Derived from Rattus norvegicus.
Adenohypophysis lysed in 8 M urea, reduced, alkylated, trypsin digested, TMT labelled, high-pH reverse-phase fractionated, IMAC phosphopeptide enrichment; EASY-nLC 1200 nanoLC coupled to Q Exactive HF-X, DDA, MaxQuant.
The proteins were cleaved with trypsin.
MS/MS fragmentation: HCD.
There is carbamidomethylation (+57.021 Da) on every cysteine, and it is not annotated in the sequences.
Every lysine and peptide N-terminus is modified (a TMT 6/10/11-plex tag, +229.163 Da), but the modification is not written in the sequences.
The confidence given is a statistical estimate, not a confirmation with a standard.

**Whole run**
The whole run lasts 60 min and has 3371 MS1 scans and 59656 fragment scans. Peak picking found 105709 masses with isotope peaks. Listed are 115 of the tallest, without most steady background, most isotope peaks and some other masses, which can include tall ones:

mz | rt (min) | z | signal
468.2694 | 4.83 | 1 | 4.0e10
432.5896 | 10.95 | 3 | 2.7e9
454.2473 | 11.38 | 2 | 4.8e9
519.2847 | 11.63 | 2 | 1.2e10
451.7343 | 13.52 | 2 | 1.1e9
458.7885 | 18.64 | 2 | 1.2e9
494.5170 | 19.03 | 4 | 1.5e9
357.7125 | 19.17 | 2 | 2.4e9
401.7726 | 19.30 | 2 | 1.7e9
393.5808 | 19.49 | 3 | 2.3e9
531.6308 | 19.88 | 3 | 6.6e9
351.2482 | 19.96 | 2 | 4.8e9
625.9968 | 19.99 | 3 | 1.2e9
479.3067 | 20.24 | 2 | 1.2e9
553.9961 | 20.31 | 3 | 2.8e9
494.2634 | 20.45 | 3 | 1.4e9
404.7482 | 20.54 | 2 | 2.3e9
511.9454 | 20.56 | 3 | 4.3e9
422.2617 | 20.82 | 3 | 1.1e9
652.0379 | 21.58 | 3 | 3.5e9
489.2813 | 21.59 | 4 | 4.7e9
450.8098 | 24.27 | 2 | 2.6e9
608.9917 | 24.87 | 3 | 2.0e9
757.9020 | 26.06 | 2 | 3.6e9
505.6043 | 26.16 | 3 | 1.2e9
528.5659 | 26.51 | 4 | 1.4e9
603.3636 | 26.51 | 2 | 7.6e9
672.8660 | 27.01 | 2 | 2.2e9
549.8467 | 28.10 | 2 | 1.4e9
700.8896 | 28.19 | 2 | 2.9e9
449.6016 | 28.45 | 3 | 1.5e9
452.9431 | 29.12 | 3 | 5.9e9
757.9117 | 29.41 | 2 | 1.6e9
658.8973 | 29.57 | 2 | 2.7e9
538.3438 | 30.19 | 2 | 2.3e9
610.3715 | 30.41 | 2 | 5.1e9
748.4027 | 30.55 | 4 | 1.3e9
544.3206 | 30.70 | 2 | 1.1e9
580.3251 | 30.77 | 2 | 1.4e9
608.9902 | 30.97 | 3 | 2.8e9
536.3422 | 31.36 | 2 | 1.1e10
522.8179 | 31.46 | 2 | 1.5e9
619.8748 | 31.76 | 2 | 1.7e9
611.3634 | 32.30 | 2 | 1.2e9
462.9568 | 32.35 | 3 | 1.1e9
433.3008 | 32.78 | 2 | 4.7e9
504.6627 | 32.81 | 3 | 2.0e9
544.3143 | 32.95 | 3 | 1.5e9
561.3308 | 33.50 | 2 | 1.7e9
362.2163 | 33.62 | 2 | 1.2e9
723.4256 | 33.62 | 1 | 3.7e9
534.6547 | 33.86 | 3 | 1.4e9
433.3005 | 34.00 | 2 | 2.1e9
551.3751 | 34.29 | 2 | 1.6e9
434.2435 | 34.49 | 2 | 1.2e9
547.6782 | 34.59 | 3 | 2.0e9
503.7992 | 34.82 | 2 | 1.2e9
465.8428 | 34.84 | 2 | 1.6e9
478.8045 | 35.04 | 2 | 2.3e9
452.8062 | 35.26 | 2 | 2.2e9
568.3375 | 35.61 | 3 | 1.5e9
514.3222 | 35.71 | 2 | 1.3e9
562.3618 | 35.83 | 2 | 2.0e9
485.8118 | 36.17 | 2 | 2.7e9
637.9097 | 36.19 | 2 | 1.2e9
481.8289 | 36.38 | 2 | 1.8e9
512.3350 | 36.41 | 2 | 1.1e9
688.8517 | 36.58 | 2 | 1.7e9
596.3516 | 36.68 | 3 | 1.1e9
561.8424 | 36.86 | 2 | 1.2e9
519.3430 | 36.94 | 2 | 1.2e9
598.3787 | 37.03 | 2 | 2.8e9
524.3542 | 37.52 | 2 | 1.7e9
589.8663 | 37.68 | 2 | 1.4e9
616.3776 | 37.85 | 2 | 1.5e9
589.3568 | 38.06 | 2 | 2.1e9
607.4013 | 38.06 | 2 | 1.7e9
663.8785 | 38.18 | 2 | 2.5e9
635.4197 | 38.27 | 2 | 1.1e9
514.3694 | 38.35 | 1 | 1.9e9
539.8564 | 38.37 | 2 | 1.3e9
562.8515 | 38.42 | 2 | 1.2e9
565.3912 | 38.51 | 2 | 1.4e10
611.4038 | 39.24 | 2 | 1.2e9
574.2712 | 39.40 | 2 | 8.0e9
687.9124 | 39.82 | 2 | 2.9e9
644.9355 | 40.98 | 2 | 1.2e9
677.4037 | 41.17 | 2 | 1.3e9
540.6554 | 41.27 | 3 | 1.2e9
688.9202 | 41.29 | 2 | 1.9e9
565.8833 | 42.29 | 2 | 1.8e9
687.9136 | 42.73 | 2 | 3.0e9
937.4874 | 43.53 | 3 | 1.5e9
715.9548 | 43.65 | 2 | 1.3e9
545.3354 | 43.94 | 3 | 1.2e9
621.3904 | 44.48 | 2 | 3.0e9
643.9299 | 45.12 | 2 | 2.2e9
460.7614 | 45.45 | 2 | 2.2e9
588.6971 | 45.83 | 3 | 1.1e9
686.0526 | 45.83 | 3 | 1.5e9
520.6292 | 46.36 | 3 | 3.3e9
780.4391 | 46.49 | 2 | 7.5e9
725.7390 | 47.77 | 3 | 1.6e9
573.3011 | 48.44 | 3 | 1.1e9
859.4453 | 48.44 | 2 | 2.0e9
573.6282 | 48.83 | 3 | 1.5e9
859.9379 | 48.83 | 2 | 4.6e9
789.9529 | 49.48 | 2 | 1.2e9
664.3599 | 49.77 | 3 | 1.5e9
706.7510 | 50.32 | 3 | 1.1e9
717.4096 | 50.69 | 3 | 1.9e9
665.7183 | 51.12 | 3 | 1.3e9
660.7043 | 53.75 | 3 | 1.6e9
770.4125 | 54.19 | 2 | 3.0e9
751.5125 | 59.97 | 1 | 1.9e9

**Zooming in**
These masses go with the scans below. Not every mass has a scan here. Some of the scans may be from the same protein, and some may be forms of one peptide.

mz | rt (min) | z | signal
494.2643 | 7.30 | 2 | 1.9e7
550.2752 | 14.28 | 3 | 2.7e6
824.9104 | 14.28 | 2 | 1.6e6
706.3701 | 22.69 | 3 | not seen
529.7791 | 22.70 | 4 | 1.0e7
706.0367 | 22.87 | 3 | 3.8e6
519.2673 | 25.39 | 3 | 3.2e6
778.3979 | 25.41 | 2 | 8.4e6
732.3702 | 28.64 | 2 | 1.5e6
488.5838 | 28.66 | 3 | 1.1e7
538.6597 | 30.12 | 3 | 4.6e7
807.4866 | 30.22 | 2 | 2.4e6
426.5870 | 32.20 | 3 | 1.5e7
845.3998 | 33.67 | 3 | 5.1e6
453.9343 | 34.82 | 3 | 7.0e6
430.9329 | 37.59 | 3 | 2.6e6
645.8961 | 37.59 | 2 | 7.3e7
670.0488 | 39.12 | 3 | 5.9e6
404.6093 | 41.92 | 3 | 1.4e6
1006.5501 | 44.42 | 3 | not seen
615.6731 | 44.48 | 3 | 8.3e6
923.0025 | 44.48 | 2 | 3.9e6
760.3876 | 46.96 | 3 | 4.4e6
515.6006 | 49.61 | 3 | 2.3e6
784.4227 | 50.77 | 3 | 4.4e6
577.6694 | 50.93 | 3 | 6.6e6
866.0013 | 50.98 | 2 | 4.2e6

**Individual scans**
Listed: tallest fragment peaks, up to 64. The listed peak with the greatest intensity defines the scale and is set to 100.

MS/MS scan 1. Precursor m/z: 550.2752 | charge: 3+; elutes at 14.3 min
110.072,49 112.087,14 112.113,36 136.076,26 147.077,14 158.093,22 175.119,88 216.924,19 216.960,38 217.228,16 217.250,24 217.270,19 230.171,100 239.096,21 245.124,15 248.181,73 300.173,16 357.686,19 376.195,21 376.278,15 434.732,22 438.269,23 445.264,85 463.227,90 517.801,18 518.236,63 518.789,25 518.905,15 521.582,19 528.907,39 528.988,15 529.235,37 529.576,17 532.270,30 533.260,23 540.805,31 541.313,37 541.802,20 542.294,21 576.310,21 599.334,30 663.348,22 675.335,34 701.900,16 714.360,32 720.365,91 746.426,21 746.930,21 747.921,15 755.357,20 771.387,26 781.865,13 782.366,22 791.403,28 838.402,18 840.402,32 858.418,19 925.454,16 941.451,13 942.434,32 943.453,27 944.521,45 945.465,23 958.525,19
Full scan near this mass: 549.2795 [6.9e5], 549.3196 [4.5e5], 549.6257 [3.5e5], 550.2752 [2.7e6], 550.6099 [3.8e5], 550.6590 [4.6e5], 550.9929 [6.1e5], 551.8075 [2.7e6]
Possible peptides:
  SAGPGDGSAGSISSGGR (99%)
Peak labels:
ion	m/z
immonium R-17	112.087
y1-17	158.093
y1	175.119
cleaved tag	230.171
y4	376.195
b3	445.264
y5	463.227
y6	576.310
b5	599.334
y7	663.348
b6	714.360
y8	720.365
b7	771.387
y9	791.403
b8-18	840.402
b8	858.418

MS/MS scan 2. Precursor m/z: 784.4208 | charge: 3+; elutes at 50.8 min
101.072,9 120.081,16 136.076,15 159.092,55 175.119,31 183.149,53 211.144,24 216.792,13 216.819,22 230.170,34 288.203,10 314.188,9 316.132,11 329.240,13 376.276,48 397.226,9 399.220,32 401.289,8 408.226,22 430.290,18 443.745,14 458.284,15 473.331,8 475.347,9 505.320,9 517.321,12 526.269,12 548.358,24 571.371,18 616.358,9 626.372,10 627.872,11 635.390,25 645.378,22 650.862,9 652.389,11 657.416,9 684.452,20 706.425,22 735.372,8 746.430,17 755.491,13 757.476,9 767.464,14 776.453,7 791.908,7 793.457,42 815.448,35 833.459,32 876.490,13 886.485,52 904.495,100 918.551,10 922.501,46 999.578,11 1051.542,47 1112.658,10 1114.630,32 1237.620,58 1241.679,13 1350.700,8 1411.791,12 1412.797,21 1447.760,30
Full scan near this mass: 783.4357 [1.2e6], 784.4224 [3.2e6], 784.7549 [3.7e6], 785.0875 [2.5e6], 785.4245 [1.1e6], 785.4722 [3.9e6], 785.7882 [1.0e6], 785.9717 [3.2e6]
Possible peptides:
  TVSQTSAPIWEESASFLIR (98%)
Peak labels:
ion	m/z
immonium Q	101.072
immonium F	120.081
immonium W	159.092
y1	175.119
int. PI-28	183.149
int. PI	211.144
cleaved tag	230.170
y2	288.203
int. WE	316.132
int. PIW	397.226
y3	401.289
b2	430.290
b3	517.321
y9^2	526.269
y4	548.358
y5	635.390
b4	645.378
y6	706.425
b5	746.430
y7	793.457
b6-18	815.448
b6	833.459
b7-18	886.485
b7	904.495
y8	922.501
y9	1051.542
b9	1114.630
y10	1237.620
y11	1350.700
y12	1447.760

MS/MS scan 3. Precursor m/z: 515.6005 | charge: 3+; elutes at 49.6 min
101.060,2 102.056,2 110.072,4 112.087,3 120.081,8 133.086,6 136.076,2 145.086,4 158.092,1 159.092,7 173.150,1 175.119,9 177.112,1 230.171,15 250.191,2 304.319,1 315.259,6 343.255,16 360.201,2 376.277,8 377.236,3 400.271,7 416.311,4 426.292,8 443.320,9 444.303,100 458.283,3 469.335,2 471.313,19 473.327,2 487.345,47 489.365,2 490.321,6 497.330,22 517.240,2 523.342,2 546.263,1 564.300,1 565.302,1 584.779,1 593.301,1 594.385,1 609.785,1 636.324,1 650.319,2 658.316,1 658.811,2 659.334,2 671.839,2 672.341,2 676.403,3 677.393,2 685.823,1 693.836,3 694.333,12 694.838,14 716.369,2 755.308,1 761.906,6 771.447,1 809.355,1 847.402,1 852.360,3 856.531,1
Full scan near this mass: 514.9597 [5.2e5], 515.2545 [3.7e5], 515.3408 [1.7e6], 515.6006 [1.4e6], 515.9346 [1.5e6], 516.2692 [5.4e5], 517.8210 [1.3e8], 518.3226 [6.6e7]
Possible peptides:
  FLWPGFGENAR with a sodium ion in place of a proton (+21.982 Da); the site is not settled (40%)
Peak labels:
ion	m/z
immonium R-17	112.087
immonium F	120.081
y1-17	158.092
immonium W	159.092
y1	175.119
cleaved tag	230.171
y3	360.201
b1	377.236
b2	490.321
y10^2	584.779
b3	676.403
y7-17	755.308
y8-17	852.360

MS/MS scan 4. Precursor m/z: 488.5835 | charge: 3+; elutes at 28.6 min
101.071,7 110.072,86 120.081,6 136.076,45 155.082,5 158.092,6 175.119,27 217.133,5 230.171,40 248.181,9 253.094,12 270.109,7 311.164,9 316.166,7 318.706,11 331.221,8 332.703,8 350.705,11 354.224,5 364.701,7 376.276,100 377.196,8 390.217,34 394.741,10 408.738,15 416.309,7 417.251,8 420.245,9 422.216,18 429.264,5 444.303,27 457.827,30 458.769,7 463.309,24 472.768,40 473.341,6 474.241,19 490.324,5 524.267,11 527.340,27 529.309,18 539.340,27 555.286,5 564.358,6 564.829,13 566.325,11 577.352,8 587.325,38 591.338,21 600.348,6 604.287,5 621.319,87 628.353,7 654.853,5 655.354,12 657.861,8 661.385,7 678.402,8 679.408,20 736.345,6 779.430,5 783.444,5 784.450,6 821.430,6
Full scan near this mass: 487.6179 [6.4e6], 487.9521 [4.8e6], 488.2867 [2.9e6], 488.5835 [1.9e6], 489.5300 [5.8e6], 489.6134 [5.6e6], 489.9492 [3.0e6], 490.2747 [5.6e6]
Possible peptides:
  TIM(+15.99)HDPFAMR (99%)
Peak labels:
ion	m/z
immonium H	110.072
immonium F	120.081
y1-17	158.092
y1	175.119
cleaved tag	230.171
y5^2	311.164
int. PFA	316.166
b1	331.221
b4^2	364.701
y3	377.196
a2	416.309
b5^2	422.216
b2	444.303
y4	524.267
b3-64	527.340
b3	591.338
y5-17	604.287
y5	621.319
y6	736.345
b5-64	779.430

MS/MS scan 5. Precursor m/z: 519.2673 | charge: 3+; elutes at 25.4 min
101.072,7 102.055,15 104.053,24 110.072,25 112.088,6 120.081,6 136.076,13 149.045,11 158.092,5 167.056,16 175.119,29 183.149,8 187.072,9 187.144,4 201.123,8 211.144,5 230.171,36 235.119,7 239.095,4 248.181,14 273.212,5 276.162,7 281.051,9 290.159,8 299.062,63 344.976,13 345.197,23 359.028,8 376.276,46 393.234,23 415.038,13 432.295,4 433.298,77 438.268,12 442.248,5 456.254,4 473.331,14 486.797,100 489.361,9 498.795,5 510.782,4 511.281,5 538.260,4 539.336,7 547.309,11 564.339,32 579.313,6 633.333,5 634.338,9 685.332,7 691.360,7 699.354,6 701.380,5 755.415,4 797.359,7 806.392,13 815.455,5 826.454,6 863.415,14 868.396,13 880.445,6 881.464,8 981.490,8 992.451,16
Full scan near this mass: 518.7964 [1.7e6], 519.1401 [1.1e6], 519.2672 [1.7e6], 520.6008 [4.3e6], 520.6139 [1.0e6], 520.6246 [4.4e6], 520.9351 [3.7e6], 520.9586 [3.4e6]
Possible peptides:
  YPGSGDGEMGK (99%)
Peak labels:
ion	m/z
immonium E	102.055
immonium M	104.053
immonium Y	136.076
cleaved tag	230.171
y1	376.276
b1	393.234
y2	433.298
b3	547.309
y3	564.339
b4	634.338
b5	691.360
b6	806.392
b7	863.415
b8	992.451

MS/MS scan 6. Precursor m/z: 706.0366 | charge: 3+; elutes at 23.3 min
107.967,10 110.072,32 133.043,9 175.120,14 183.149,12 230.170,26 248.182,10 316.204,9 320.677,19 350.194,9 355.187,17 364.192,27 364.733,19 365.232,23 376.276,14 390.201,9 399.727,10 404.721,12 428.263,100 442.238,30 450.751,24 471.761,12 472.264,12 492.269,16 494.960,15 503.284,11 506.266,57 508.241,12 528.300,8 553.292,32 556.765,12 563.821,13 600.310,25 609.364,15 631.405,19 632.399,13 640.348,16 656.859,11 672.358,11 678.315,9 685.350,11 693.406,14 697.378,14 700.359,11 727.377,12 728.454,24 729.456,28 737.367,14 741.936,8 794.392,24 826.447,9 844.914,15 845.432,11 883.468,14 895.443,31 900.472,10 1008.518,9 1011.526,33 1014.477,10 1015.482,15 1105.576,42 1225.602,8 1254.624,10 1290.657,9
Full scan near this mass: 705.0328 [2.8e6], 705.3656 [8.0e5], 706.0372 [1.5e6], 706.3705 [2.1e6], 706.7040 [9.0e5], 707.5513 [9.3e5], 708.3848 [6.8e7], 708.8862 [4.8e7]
Possible peptides:
  CLHSVGQPLTGHGDPVGR (99%)
Peak labels:
ion	m/z
immonium H	110.072
immonium C(cam)	133.043
y1	175.120
cleaved tag	230.170
b3^2	320.677
b4-18^2	355.187
b4^2	364.192
b1	390.201
b5-18^2	404.721
y4	428.263
b6^2	442.238
b2	503.284
b7^2	506.266
y11^2	553.292
y6	600.310
b3	640.348
precursor-17^3	700.359
b4	727.377
y7	737.367
y8	794.392
b5	826.447
b6	883.468
y9	895.443
y10	1008.518
b7	1011.526
y11	1105.576
y13	1290.657

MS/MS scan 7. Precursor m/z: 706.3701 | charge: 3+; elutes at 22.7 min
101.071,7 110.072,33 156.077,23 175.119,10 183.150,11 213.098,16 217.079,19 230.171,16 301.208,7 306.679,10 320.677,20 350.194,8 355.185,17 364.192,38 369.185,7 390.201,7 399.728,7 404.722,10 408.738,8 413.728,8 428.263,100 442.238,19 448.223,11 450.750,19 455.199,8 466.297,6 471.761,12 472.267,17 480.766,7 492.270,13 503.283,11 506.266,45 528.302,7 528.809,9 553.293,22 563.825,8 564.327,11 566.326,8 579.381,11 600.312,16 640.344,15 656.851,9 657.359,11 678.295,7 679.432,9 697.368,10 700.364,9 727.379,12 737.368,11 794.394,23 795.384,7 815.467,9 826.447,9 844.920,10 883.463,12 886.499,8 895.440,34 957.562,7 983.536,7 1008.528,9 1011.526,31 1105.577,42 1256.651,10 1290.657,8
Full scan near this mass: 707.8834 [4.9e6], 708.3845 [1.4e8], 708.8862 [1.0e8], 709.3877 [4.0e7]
Possible peptides:
  CLHSVGQPLTGHGDPVGR at M+1 (99%)
Peak labels:
ion	m/z
immonium Q	101.071
immonium H	110.072
y1	175.119
cleaved tag	230.171
b3^2	320.677
b4-18^2	355.185
b4^2	364.192
y7^2	369.185
b1	390.201
b5-18^2	404.722
b5^2	413.728
y4	428.263
b6^2	442.238
y9^2	448.223
b2	503.283
b7^2	506.266
y11^2	553.293
y6	600.312
b3	640.344
precursor-17^3	700.364
b4	727.379
y7	737.368
y8	794.394
b5	826.447
b14^2	844.920
b6	883.463
y9	895.440
a7	983.536
y10	1008.528
b7	1011.526
y11	1105.577
y13	1290.657

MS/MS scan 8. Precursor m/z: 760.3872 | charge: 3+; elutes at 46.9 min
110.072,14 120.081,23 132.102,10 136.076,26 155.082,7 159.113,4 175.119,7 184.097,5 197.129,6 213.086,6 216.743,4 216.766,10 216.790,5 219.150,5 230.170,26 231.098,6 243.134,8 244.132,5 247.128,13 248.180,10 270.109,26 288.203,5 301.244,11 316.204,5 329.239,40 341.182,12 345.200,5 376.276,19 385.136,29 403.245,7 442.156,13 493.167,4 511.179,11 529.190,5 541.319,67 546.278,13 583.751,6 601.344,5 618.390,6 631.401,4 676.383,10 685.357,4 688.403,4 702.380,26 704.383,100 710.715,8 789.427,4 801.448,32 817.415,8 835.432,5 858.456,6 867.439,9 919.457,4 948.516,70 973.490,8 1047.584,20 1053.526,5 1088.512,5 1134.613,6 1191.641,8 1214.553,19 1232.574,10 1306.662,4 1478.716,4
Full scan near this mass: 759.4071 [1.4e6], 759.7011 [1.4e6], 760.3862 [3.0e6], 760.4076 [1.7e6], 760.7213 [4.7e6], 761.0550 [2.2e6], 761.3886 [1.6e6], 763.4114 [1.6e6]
Possible peptides:
  VPDYPGDDGSVFVRPSTEL (99%)
Peak labels:
ion	m/z
immonium F	120.081
y1	132.102
immonium Y	136.076
int. PG	155.082
int. PD	213.086
cleaved tag	230.170
int. TE	231.098
y2-18	243.134
int. PGD	270.109
a1	301.244
b1	329.239
int. PGDD	385.136
int. FVR	403.245
int. PGDDG	442.156
int. PGDDGS	529.190
b3	541.319
y5	546.278
y6-17	685.357
y6	702.380
b4	704.383
b6	858.456
b14^2	867.439
y8	948.516
b7	973.490
y9	1047.584
b8	1088.512
y10	1134.613
y11	1191.641
b10-18	1214.553
b10	1232.574
y12	1306.662
b12	1478.716

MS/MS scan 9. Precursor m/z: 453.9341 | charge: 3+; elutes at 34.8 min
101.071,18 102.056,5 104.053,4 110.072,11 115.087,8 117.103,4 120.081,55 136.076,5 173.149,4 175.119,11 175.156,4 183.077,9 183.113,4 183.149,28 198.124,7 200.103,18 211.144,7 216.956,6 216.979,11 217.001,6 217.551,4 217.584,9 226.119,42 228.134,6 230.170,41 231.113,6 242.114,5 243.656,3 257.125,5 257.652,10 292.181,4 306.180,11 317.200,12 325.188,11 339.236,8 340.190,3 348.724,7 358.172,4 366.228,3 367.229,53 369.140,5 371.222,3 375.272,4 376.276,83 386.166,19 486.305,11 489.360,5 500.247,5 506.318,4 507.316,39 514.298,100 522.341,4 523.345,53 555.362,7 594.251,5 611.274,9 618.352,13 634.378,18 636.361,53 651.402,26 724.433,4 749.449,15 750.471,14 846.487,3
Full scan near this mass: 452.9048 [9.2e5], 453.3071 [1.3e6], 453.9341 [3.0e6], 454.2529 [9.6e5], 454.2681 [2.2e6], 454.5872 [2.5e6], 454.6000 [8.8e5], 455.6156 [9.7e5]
Possible peptides:
  HFPIEMK (99%)
Peak labels:
ion	m/z
immonium E	102.056
immonium M	104.053
immonium H	110.072
immonium F	120.081
int. PI-28	183.149
int. PI	211.144
cleaved tag	230.170
b2^2	257.652
b3^2	306.180
a1	339.236
b1	367.229
y1	376.276
a2	486.305
y2	507.316
b2	514.298
y3-18	618.352
y3	636.361
b4	724.433
y4	749.449

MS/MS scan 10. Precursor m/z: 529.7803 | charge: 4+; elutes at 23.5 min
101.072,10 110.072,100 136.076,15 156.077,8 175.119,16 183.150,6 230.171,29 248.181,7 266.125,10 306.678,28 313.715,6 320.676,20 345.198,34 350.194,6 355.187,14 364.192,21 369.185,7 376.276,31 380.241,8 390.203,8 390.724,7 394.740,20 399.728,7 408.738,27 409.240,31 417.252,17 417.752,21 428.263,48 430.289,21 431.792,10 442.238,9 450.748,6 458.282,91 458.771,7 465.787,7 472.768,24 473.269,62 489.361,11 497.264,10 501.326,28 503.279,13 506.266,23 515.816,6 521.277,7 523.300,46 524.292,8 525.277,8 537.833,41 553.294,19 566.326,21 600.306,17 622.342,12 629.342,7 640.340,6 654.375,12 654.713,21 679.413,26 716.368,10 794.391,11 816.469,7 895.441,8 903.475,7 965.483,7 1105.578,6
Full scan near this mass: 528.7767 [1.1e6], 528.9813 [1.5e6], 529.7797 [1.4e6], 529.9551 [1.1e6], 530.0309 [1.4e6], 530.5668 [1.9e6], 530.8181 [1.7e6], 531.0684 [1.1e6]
The same neutral mass as scan 6, at another charge and at about the same time. Recurring here: that scan's b7^2, y1, y4, y6, y8, y9, y11 and y11^2.
Possible peptides:
  CLHSVGQPLTGHGDPVGR (99%)
Peak labels:
ion	m/z
immonium Q	101.072
immonium H	110.072
y1	175.119
cleaved tag	230.171
b3^2	320.676
b4-18^2	355.187
b4^2	364.192
y7^2	369.185
b1	390.203
y4	428.263
b6^2	442.238
b7-18^2	497.264
b2	503.279
b7^2	506.266
b13^3	525.277
y11^2	553.294
y6	600.306
b3-18	622.342
b3	640.340
y8	794.391
y9	895.441
y11	1105.578

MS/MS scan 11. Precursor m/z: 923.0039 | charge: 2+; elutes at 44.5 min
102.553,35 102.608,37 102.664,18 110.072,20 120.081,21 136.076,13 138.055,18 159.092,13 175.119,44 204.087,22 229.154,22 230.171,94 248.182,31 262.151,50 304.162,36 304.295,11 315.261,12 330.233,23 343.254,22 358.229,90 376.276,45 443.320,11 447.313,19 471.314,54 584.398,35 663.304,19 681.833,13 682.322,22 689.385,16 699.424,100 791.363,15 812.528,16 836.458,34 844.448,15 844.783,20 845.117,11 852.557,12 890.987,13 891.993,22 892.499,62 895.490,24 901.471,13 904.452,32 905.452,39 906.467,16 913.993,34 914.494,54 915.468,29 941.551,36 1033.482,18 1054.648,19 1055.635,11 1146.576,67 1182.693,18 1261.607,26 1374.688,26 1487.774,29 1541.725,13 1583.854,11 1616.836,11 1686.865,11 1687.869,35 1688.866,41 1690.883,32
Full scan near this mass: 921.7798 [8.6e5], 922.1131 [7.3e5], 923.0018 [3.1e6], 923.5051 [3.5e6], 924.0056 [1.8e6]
Possible peptides:
  QLLDLELQSQGESR (99%)
Peak labels:
ion	m/z
y1	175.119
cleaved tag	230.171
y2	262.151
a1	330.233
b1	358.229
a2	443.320
b2	471.314
b3	584.398
y6	663.304
b4	699.424
y7	791.363
y8	904.452
precursor-18^2	913.993
precursor-17^2	914.494
b6	941.551
y10	1146.576
b8	1182.693
y11	1261.607
y12	1374.688
y13	1487.774
b12	1583.854

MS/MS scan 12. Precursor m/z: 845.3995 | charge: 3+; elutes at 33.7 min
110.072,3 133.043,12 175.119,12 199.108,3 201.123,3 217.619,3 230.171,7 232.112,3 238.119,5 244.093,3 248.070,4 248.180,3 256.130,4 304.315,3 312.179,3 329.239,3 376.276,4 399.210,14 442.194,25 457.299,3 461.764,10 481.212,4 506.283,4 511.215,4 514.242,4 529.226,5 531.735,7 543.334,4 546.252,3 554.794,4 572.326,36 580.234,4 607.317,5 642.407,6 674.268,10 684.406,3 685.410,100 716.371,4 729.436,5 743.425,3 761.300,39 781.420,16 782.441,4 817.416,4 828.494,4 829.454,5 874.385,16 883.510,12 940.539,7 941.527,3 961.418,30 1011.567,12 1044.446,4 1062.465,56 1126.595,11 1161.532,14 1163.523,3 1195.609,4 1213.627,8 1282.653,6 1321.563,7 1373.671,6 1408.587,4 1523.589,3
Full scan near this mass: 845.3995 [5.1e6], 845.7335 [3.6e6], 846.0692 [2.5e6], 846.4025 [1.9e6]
Possible peptides:
  VQDIPTGADSCVTSLSCDSHR (99%)
Peak labels:
ion	m/z
immonium H	110.072
immonium C(cam)	133.043
y1	175.119
int. PT	199.108
int. VT	201.123
cleaved tag	230.171
int. PTG-18	238.119
int. QD	244.093
int. SC	248.070
int. PTG	256.130
y2	312.179
b1	329.239
y3	399.210
int. PTGAD	442.194
b2	457.299
y8^2	481.212
y4	514.242
int. PTGADS	529.226
y9^2	531.735
b3	572.326
y5	674.268
b4	685.410
y6	761.300
y7	874.385
b6	883.510
b7	940.539
y8	961.418
b8	1011.567
y9-18	1044.446
y9	1062.465
b9	1126.595
y10	1161.532
b10-18	1195.609
b10	1213.627
y11	1321.563
b11	1373.671
y12	1408.587

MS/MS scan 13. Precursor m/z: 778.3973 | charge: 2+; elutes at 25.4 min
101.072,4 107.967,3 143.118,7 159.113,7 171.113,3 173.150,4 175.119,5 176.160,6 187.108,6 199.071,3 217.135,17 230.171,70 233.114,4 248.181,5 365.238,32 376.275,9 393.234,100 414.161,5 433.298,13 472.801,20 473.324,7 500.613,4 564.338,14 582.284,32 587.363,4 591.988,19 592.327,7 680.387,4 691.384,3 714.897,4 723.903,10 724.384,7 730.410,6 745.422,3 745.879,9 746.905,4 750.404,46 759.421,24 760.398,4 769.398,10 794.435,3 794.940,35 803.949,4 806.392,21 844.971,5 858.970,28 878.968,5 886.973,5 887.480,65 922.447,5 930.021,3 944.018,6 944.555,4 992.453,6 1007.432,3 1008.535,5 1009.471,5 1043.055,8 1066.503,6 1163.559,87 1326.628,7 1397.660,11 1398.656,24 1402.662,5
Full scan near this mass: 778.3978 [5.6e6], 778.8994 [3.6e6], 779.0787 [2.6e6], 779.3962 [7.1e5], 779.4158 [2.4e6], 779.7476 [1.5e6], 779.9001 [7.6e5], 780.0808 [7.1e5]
The same neutral mass as scan 5, at another charge and at about the same time. Recurring here: that scan's b1, b6, b8, y1, y2 and y3.
Possible peptides:
  YPGSGDGEMGK (99%)
Peak labels:
ion	m/z
cleaved tag	230.171
a1	365.238
y1	376.275
b1	393.234
int. PGSGD	414.161
y2	433.298
y3	564.338
y10^2	582.284
y5	750.404
precursor-18^2	769.398
b6	806.392
y7	922.447
b8	992.453
y9	1066.503
y10	1163.559

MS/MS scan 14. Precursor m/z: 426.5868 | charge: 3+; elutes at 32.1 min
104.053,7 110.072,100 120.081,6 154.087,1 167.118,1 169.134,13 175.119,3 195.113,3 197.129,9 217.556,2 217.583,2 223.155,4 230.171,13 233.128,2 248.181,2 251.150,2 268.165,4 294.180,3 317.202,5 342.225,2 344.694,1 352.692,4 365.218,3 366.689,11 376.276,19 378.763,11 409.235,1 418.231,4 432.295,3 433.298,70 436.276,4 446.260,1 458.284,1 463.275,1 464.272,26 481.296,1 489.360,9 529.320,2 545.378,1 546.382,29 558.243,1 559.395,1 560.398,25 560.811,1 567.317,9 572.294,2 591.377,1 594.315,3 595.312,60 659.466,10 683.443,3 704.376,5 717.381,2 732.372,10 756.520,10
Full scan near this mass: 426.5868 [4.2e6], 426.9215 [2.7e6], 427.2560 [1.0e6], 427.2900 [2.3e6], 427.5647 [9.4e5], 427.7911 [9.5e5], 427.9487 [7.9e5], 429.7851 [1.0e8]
Possible peptides:
  SFMHIGK (99%)
Peak labels:
ion	m/z
immonium M	104.053
immonium H	110.072
immonium F	120.081
int. HI-28	223.155
cleaved tag	230.171
int. HI	251.150
b1	317.202
y4^2	342.225
b4^2	366.689
y1	376.276
y2	433.298
a2	436.276
b2-18	446.260
b2	464.272
y3	546.382
a3	567.317
b3	595.312
y4	683.443
a4	704.376
b4	732.372

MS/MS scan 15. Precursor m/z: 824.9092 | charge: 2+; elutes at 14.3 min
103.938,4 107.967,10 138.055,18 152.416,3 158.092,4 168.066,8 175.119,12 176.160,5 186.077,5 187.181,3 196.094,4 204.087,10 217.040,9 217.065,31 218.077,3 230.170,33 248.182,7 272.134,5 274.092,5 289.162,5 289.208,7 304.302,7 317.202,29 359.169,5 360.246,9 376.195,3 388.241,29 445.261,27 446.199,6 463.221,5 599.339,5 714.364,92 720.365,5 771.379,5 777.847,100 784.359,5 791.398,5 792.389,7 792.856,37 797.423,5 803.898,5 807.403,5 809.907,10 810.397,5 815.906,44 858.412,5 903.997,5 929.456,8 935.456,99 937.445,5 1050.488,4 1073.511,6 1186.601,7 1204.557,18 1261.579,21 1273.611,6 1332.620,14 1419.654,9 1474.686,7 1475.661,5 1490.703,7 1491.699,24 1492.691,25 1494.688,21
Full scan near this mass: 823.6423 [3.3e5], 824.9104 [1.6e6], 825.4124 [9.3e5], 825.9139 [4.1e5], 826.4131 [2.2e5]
The same neutral mass as scan 1, in a different charge state and at about the same time. The peaks in common include that scan's b6, b7, b8, y1, y4, y5, y8 and y9.
Possible peptides:
  SAGPGDGSAGSISSGGR (99%)
Peak labels:
ion	m/z
y1-17	158.092
y1	175.119
cleaved tag	230.170
y3-17	272.134
y3	289.162
a1	289.208
b1	317.202
y4-17	359.169
a2	360.246
y4	376.195
b2	388.241
b3	445.261
y5-17	446.199
y5	463.221
b5	599.339
b6	714.364
y8	720.365
b7	771.379
y9	791.398
precursor-18^2	815.906
b8	858.412
b9	929.456
y11	935.456
y12	1050.488
b11	1073.511
b12	1186.601
y14	1204.557
y15	1261.579
b13	1273.611
y16	1332.620
b16	1474.686

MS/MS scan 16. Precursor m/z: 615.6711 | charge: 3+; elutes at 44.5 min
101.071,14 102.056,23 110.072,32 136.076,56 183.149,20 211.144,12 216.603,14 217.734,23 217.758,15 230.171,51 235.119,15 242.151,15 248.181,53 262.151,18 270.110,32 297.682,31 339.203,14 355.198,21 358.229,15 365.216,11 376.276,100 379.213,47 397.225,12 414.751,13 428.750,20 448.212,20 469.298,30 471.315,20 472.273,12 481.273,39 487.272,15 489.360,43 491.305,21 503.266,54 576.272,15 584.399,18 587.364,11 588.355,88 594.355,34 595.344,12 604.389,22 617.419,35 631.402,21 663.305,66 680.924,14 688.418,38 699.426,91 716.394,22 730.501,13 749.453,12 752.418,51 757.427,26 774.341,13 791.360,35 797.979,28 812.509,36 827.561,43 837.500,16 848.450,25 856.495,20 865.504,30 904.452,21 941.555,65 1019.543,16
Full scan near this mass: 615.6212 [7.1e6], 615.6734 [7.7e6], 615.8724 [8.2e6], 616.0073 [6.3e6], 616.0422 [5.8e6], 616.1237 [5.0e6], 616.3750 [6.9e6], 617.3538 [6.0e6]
Same neutral mass as scan 11, at another charge and at about the same time. Shared peaks include scan 11's b2, b3, b4, b6, y2, y6, y7 and y8.
Possible peptides:
  QLLDLELQSQGESR (99%)
Peak labels:
ion	m/z
immonium Q	101.071
immonium E	102.056
cleaved tag	230.171
y2	262.151
b1	358.229
y4	448.212
b2	471.315
y5	576.272
b3	584.399
y6	663.305
b4	699.426
y7-17	774.341
y7	791.360
b5	812.509
y8	904.452
b6	941.555

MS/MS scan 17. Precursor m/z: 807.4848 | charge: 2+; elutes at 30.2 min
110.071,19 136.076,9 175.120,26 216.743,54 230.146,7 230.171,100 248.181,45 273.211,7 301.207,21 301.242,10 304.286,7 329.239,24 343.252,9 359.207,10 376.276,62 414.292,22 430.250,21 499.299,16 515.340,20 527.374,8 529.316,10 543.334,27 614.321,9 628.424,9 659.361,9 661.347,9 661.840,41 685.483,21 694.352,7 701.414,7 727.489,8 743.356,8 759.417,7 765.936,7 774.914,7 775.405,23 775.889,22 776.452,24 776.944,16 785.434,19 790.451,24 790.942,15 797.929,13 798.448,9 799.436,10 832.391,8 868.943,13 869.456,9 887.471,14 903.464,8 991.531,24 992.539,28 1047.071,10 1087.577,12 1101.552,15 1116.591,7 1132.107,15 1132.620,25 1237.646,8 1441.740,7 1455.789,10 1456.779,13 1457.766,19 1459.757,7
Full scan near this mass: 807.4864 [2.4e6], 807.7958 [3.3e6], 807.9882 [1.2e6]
Possible peptides:
  AILTVGETSHK (99%)
Peak labels:
ion	m/z
immonium H	110.071
cleaved tag	230.171
a1	273.211
b1	301.207
y1	376.276
b2	414.292
b3	527.374
b4	628.424
y4	701.414
b5	727.489
y6-18	869.456
y6	887.471

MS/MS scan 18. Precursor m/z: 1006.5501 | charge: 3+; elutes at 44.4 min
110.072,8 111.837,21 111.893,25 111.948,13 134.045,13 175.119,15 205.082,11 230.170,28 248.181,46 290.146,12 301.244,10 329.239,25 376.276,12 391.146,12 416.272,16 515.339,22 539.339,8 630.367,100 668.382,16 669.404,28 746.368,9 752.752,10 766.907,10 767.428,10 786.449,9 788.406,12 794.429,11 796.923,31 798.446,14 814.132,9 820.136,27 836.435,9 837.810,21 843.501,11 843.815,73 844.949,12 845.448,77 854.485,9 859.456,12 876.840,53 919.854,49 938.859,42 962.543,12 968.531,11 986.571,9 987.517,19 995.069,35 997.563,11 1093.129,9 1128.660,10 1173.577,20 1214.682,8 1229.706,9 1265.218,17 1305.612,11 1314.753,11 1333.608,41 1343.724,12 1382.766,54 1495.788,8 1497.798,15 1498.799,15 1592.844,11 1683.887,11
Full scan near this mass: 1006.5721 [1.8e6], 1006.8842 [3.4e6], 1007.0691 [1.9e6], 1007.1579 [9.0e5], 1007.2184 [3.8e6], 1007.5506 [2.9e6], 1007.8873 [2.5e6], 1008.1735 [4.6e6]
Possible peptides: no peptide assigned

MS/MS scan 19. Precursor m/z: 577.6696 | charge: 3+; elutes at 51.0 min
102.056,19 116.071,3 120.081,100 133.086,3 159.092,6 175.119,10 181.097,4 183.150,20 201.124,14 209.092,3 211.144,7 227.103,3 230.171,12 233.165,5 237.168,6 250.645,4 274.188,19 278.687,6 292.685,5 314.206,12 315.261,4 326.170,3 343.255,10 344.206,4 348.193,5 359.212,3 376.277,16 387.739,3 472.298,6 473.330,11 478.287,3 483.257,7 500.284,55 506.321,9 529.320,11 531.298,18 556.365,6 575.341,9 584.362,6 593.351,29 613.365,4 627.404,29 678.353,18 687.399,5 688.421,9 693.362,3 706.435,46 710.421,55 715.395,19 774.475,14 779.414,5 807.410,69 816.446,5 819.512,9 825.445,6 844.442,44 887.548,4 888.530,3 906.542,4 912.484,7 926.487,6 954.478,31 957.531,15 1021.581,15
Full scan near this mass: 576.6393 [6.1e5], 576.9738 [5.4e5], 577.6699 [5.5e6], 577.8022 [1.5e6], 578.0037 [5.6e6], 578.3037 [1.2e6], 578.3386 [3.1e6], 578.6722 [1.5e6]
Possible peptides:
  LYSLLSDPIPEVR (99%)
Peak labels:
ion	m/z
immonium E	102.056
y1	175.119
cleaved tag	230.171
y4^2	250.645
y2	274.188
int. SLL	314.206
a1	315.261
int. DPI	326.170
b1	343.255
y4-17	483.257
y4	500.284
b2	506.321
b3-18	575.341
b3	593.351
y5	613.365
b4-18	688.421
b4	706.435
y6	710.421
b5	819.512
y7	825.445
y8	912.484
b7	1021.581

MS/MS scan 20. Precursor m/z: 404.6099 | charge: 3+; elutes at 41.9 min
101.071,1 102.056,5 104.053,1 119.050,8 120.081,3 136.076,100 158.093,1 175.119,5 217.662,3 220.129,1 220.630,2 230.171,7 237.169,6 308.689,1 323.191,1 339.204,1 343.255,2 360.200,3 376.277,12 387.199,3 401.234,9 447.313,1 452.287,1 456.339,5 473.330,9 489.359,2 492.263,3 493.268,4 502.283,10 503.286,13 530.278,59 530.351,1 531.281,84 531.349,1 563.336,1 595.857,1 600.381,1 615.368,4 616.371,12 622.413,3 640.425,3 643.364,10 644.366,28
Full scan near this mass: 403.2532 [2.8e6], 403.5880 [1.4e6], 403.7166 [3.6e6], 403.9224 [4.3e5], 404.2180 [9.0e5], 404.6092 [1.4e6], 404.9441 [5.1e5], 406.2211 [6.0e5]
Possible peptides:
  ILPSVPK (90%)
Peak labels:
ion	m/z
cleaved tag	230.171
y2^2	237.169
b1	343.255
y1	376.277
b2	456.339
y2	473.330
b4-18	622.413
b4	640.425

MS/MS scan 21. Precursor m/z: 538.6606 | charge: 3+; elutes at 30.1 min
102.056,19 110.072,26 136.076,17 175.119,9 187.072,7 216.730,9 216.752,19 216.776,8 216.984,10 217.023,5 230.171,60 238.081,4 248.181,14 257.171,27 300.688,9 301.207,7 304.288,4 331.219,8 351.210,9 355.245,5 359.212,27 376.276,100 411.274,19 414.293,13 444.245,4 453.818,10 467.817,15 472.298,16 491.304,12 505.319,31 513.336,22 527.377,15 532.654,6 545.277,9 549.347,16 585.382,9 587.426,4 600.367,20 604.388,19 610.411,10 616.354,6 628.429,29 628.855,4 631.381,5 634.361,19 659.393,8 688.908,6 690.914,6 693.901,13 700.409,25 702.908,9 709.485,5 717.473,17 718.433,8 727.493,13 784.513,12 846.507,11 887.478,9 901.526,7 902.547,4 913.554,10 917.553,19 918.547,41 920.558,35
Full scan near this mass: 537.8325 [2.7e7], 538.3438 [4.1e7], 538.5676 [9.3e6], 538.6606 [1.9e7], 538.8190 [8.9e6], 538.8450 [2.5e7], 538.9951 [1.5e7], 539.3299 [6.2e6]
Same neutral mass as scan 17, in a different charge state and at about the same time. Recurring here: that scan's b1, b2, b3, b4, b5, y1 and y6.
Possible peptides:
  AILTVGETSHK (99%)
Peak labels:
ion	m/z
immonium E	102.056
immonium H	110.072
cleaved tag	230.171
y2^2	257.171
y3^2	300.688
b1	301.207
y4^2	351.210
y1	376.276
b2	414.293
y6^2	444.245
y2	513.336
b3	527.377
precursor-18^3	532.654
y3	600.367
b4-18	610.411
b4	628.429
b5-18	709.485
b5	727.493
b6	784.513
y6	887.478
b7	913.554

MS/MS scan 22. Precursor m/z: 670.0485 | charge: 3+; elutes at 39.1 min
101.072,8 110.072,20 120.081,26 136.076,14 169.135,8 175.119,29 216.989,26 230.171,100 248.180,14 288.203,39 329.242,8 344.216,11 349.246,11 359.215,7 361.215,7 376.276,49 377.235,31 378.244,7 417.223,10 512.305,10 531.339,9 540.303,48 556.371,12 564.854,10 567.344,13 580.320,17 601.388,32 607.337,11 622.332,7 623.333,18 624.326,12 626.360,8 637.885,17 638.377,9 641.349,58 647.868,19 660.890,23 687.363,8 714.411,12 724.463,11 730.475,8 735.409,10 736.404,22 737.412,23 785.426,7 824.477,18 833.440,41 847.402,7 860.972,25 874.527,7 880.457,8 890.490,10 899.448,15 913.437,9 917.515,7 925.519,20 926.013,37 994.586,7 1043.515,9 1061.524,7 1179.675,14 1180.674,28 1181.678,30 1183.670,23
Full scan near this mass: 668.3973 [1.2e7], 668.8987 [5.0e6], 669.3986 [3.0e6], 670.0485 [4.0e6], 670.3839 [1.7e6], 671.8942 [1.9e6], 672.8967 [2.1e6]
Possible peptides:
  MYGVAEGKPLSELR (90%)
Peak labels:
ion	m/z
immonium Y	136.076
y1	175.119
cleaved tag	230.171
y2	288.203
b1	361.215
y8^2	564.854
b8^2	647.868
y6	714.411
y13^2	824.477
b12^2	860.972
b6	880.457
b13^2	917.515

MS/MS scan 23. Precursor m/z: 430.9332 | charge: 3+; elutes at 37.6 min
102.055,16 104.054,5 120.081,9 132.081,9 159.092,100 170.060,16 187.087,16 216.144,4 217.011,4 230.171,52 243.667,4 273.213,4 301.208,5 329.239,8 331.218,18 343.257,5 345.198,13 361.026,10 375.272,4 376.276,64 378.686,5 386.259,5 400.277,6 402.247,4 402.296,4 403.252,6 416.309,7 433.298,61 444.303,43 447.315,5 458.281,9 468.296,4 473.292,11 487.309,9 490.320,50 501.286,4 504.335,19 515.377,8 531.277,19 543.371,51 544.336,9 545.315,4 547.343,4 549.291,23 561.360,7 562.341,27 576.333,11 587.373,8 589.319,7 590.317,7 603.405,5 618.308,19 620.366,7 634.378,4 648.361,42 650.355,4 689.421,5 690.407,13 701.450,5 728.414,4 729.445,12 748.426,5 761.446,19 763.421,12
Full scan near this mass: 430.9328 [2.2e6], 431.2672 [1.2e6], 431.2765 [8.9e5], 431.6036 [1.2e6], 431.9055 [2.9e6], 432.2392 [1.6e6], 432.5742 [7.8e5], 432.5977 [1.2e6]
Possible peptides:
  TIVWEGK (99%)
Peak labels:
ion	m/z
immonium E	102.055
immonium W	159.092
cleaved tag	230.171
b1	331.218
y1	376.276
a2	416.309
y2	433.298
b2	444.303
a3	515.377
b3	543.371
y3-17	545.315
y3	562.341
b4	729.445
y4	748.426

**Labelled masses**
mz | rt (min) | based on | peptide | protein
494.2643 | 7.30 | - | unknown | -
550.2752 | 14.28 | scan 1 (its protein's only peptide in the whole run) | SAGPGDGSAGSISSGGR | Sowahc (rests on one peptide)
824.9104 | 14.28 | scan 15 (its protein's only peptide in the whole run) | SAGPGDGSAGSISSGGR | Sowahc (rests on one peptide)
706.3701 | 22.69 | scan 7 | CLHSVGQPLTGHGDPVGR at M+1 | Pck2
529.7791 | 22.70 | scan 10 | CLHSVGQPLTGHGDPVGR | Pck2
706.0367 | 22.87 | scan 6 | CLHSVGQPLTGHGDPVGR | Pck2
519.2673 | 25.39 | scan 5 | YPGSGDGEMGK | Gmds
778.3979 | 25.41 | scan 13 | YPGSGDGEMGK | Gmds
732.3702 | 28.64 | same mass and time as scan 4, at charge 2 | TIM(+15.99)HDPFAMR | Pck2
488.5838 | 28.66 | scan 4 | TIM(+15.99)HDPFAMR | Pck2
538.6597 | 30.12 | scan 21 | AILTVGETSHK | Esyt1
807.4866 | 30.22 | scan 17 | AILTVGETSHK | Esyt1
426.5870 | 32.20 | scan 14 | SFMHIGK | Gmds
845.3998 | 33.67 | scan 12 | VQDIPTGADSCVTSLSCDSHR | Rptor
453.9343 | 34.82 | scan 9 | HFPIEMK | Exd2
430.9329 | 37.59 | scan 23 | TIVWEGK | Gmds
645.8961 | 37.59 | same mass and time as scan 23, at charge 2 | TIVWEGK | Gmds
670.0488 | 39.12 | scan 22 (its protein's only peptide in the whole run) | MYGVAEGKPLSELR | Tigar (rests on one peptide)
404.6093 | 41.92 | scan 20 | ILPSVPK | Ptgs1
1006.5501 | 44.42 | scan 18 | unknown | -
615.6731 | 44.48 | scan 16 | QLLDLELQSQGESR | Csad
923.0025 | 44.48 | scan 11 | QLLDLELQSQGESR | Csad
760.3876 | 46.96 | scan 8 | VPDYPGDDGSVFVRPSTEL | Ptgs1
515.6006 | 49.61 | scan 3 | FLWPGFGENAR plus a sodium ion in place of a proton (+21.982 Da), site not determined (only a guess) | Pck2, if the peptide is right
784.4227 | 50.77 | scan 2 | TVSQTSAPIWEESASFLIR | Esyt1
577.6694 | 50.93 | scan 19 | LYSLLSDPIPEVR | Rptor
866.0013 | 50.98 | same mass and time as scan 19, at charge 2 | LYSLLSDPIPEVR | Rptor

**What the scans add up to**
- Scans 2, 17 and 21: 2 peptides of Extended synaptotagmin-1 (Esyt1, Q9Z1X1). These scans cover residues 812-822 and 825-843 of its 1088 residues.
- Scans 4, 6, 7 and 10: 2 peptides of Phosphoenolpyruvate carboxykinase [GTP], mitochondrial (Pck2, F1LQJ7). These scans cover residues 237-254 and 519-528 of its 667 residues. Scan 3 may belong here too.
- Scans 5, 13, 14 and 23: 3 peptides of GDP-mannose 4,6 dehydratase (Gmds, F7FFK9). These scans cover residues 11-21 and 288-301 of its 372 residues.
- Scans 8 and 20: 2 peptides of Prostaglandin G/H synthase 1 (Ptgs1, Q63921). These scans cover residues 153-159 and 584-602 of its 602 residues.
- Scans 12 and 19: 2 peptides of Regulatory associated protein of MTOR, complex 1 (Rptor, D3ZDU2). These scans cover residues 622-634 and 1176-1196 of its 1353 residues.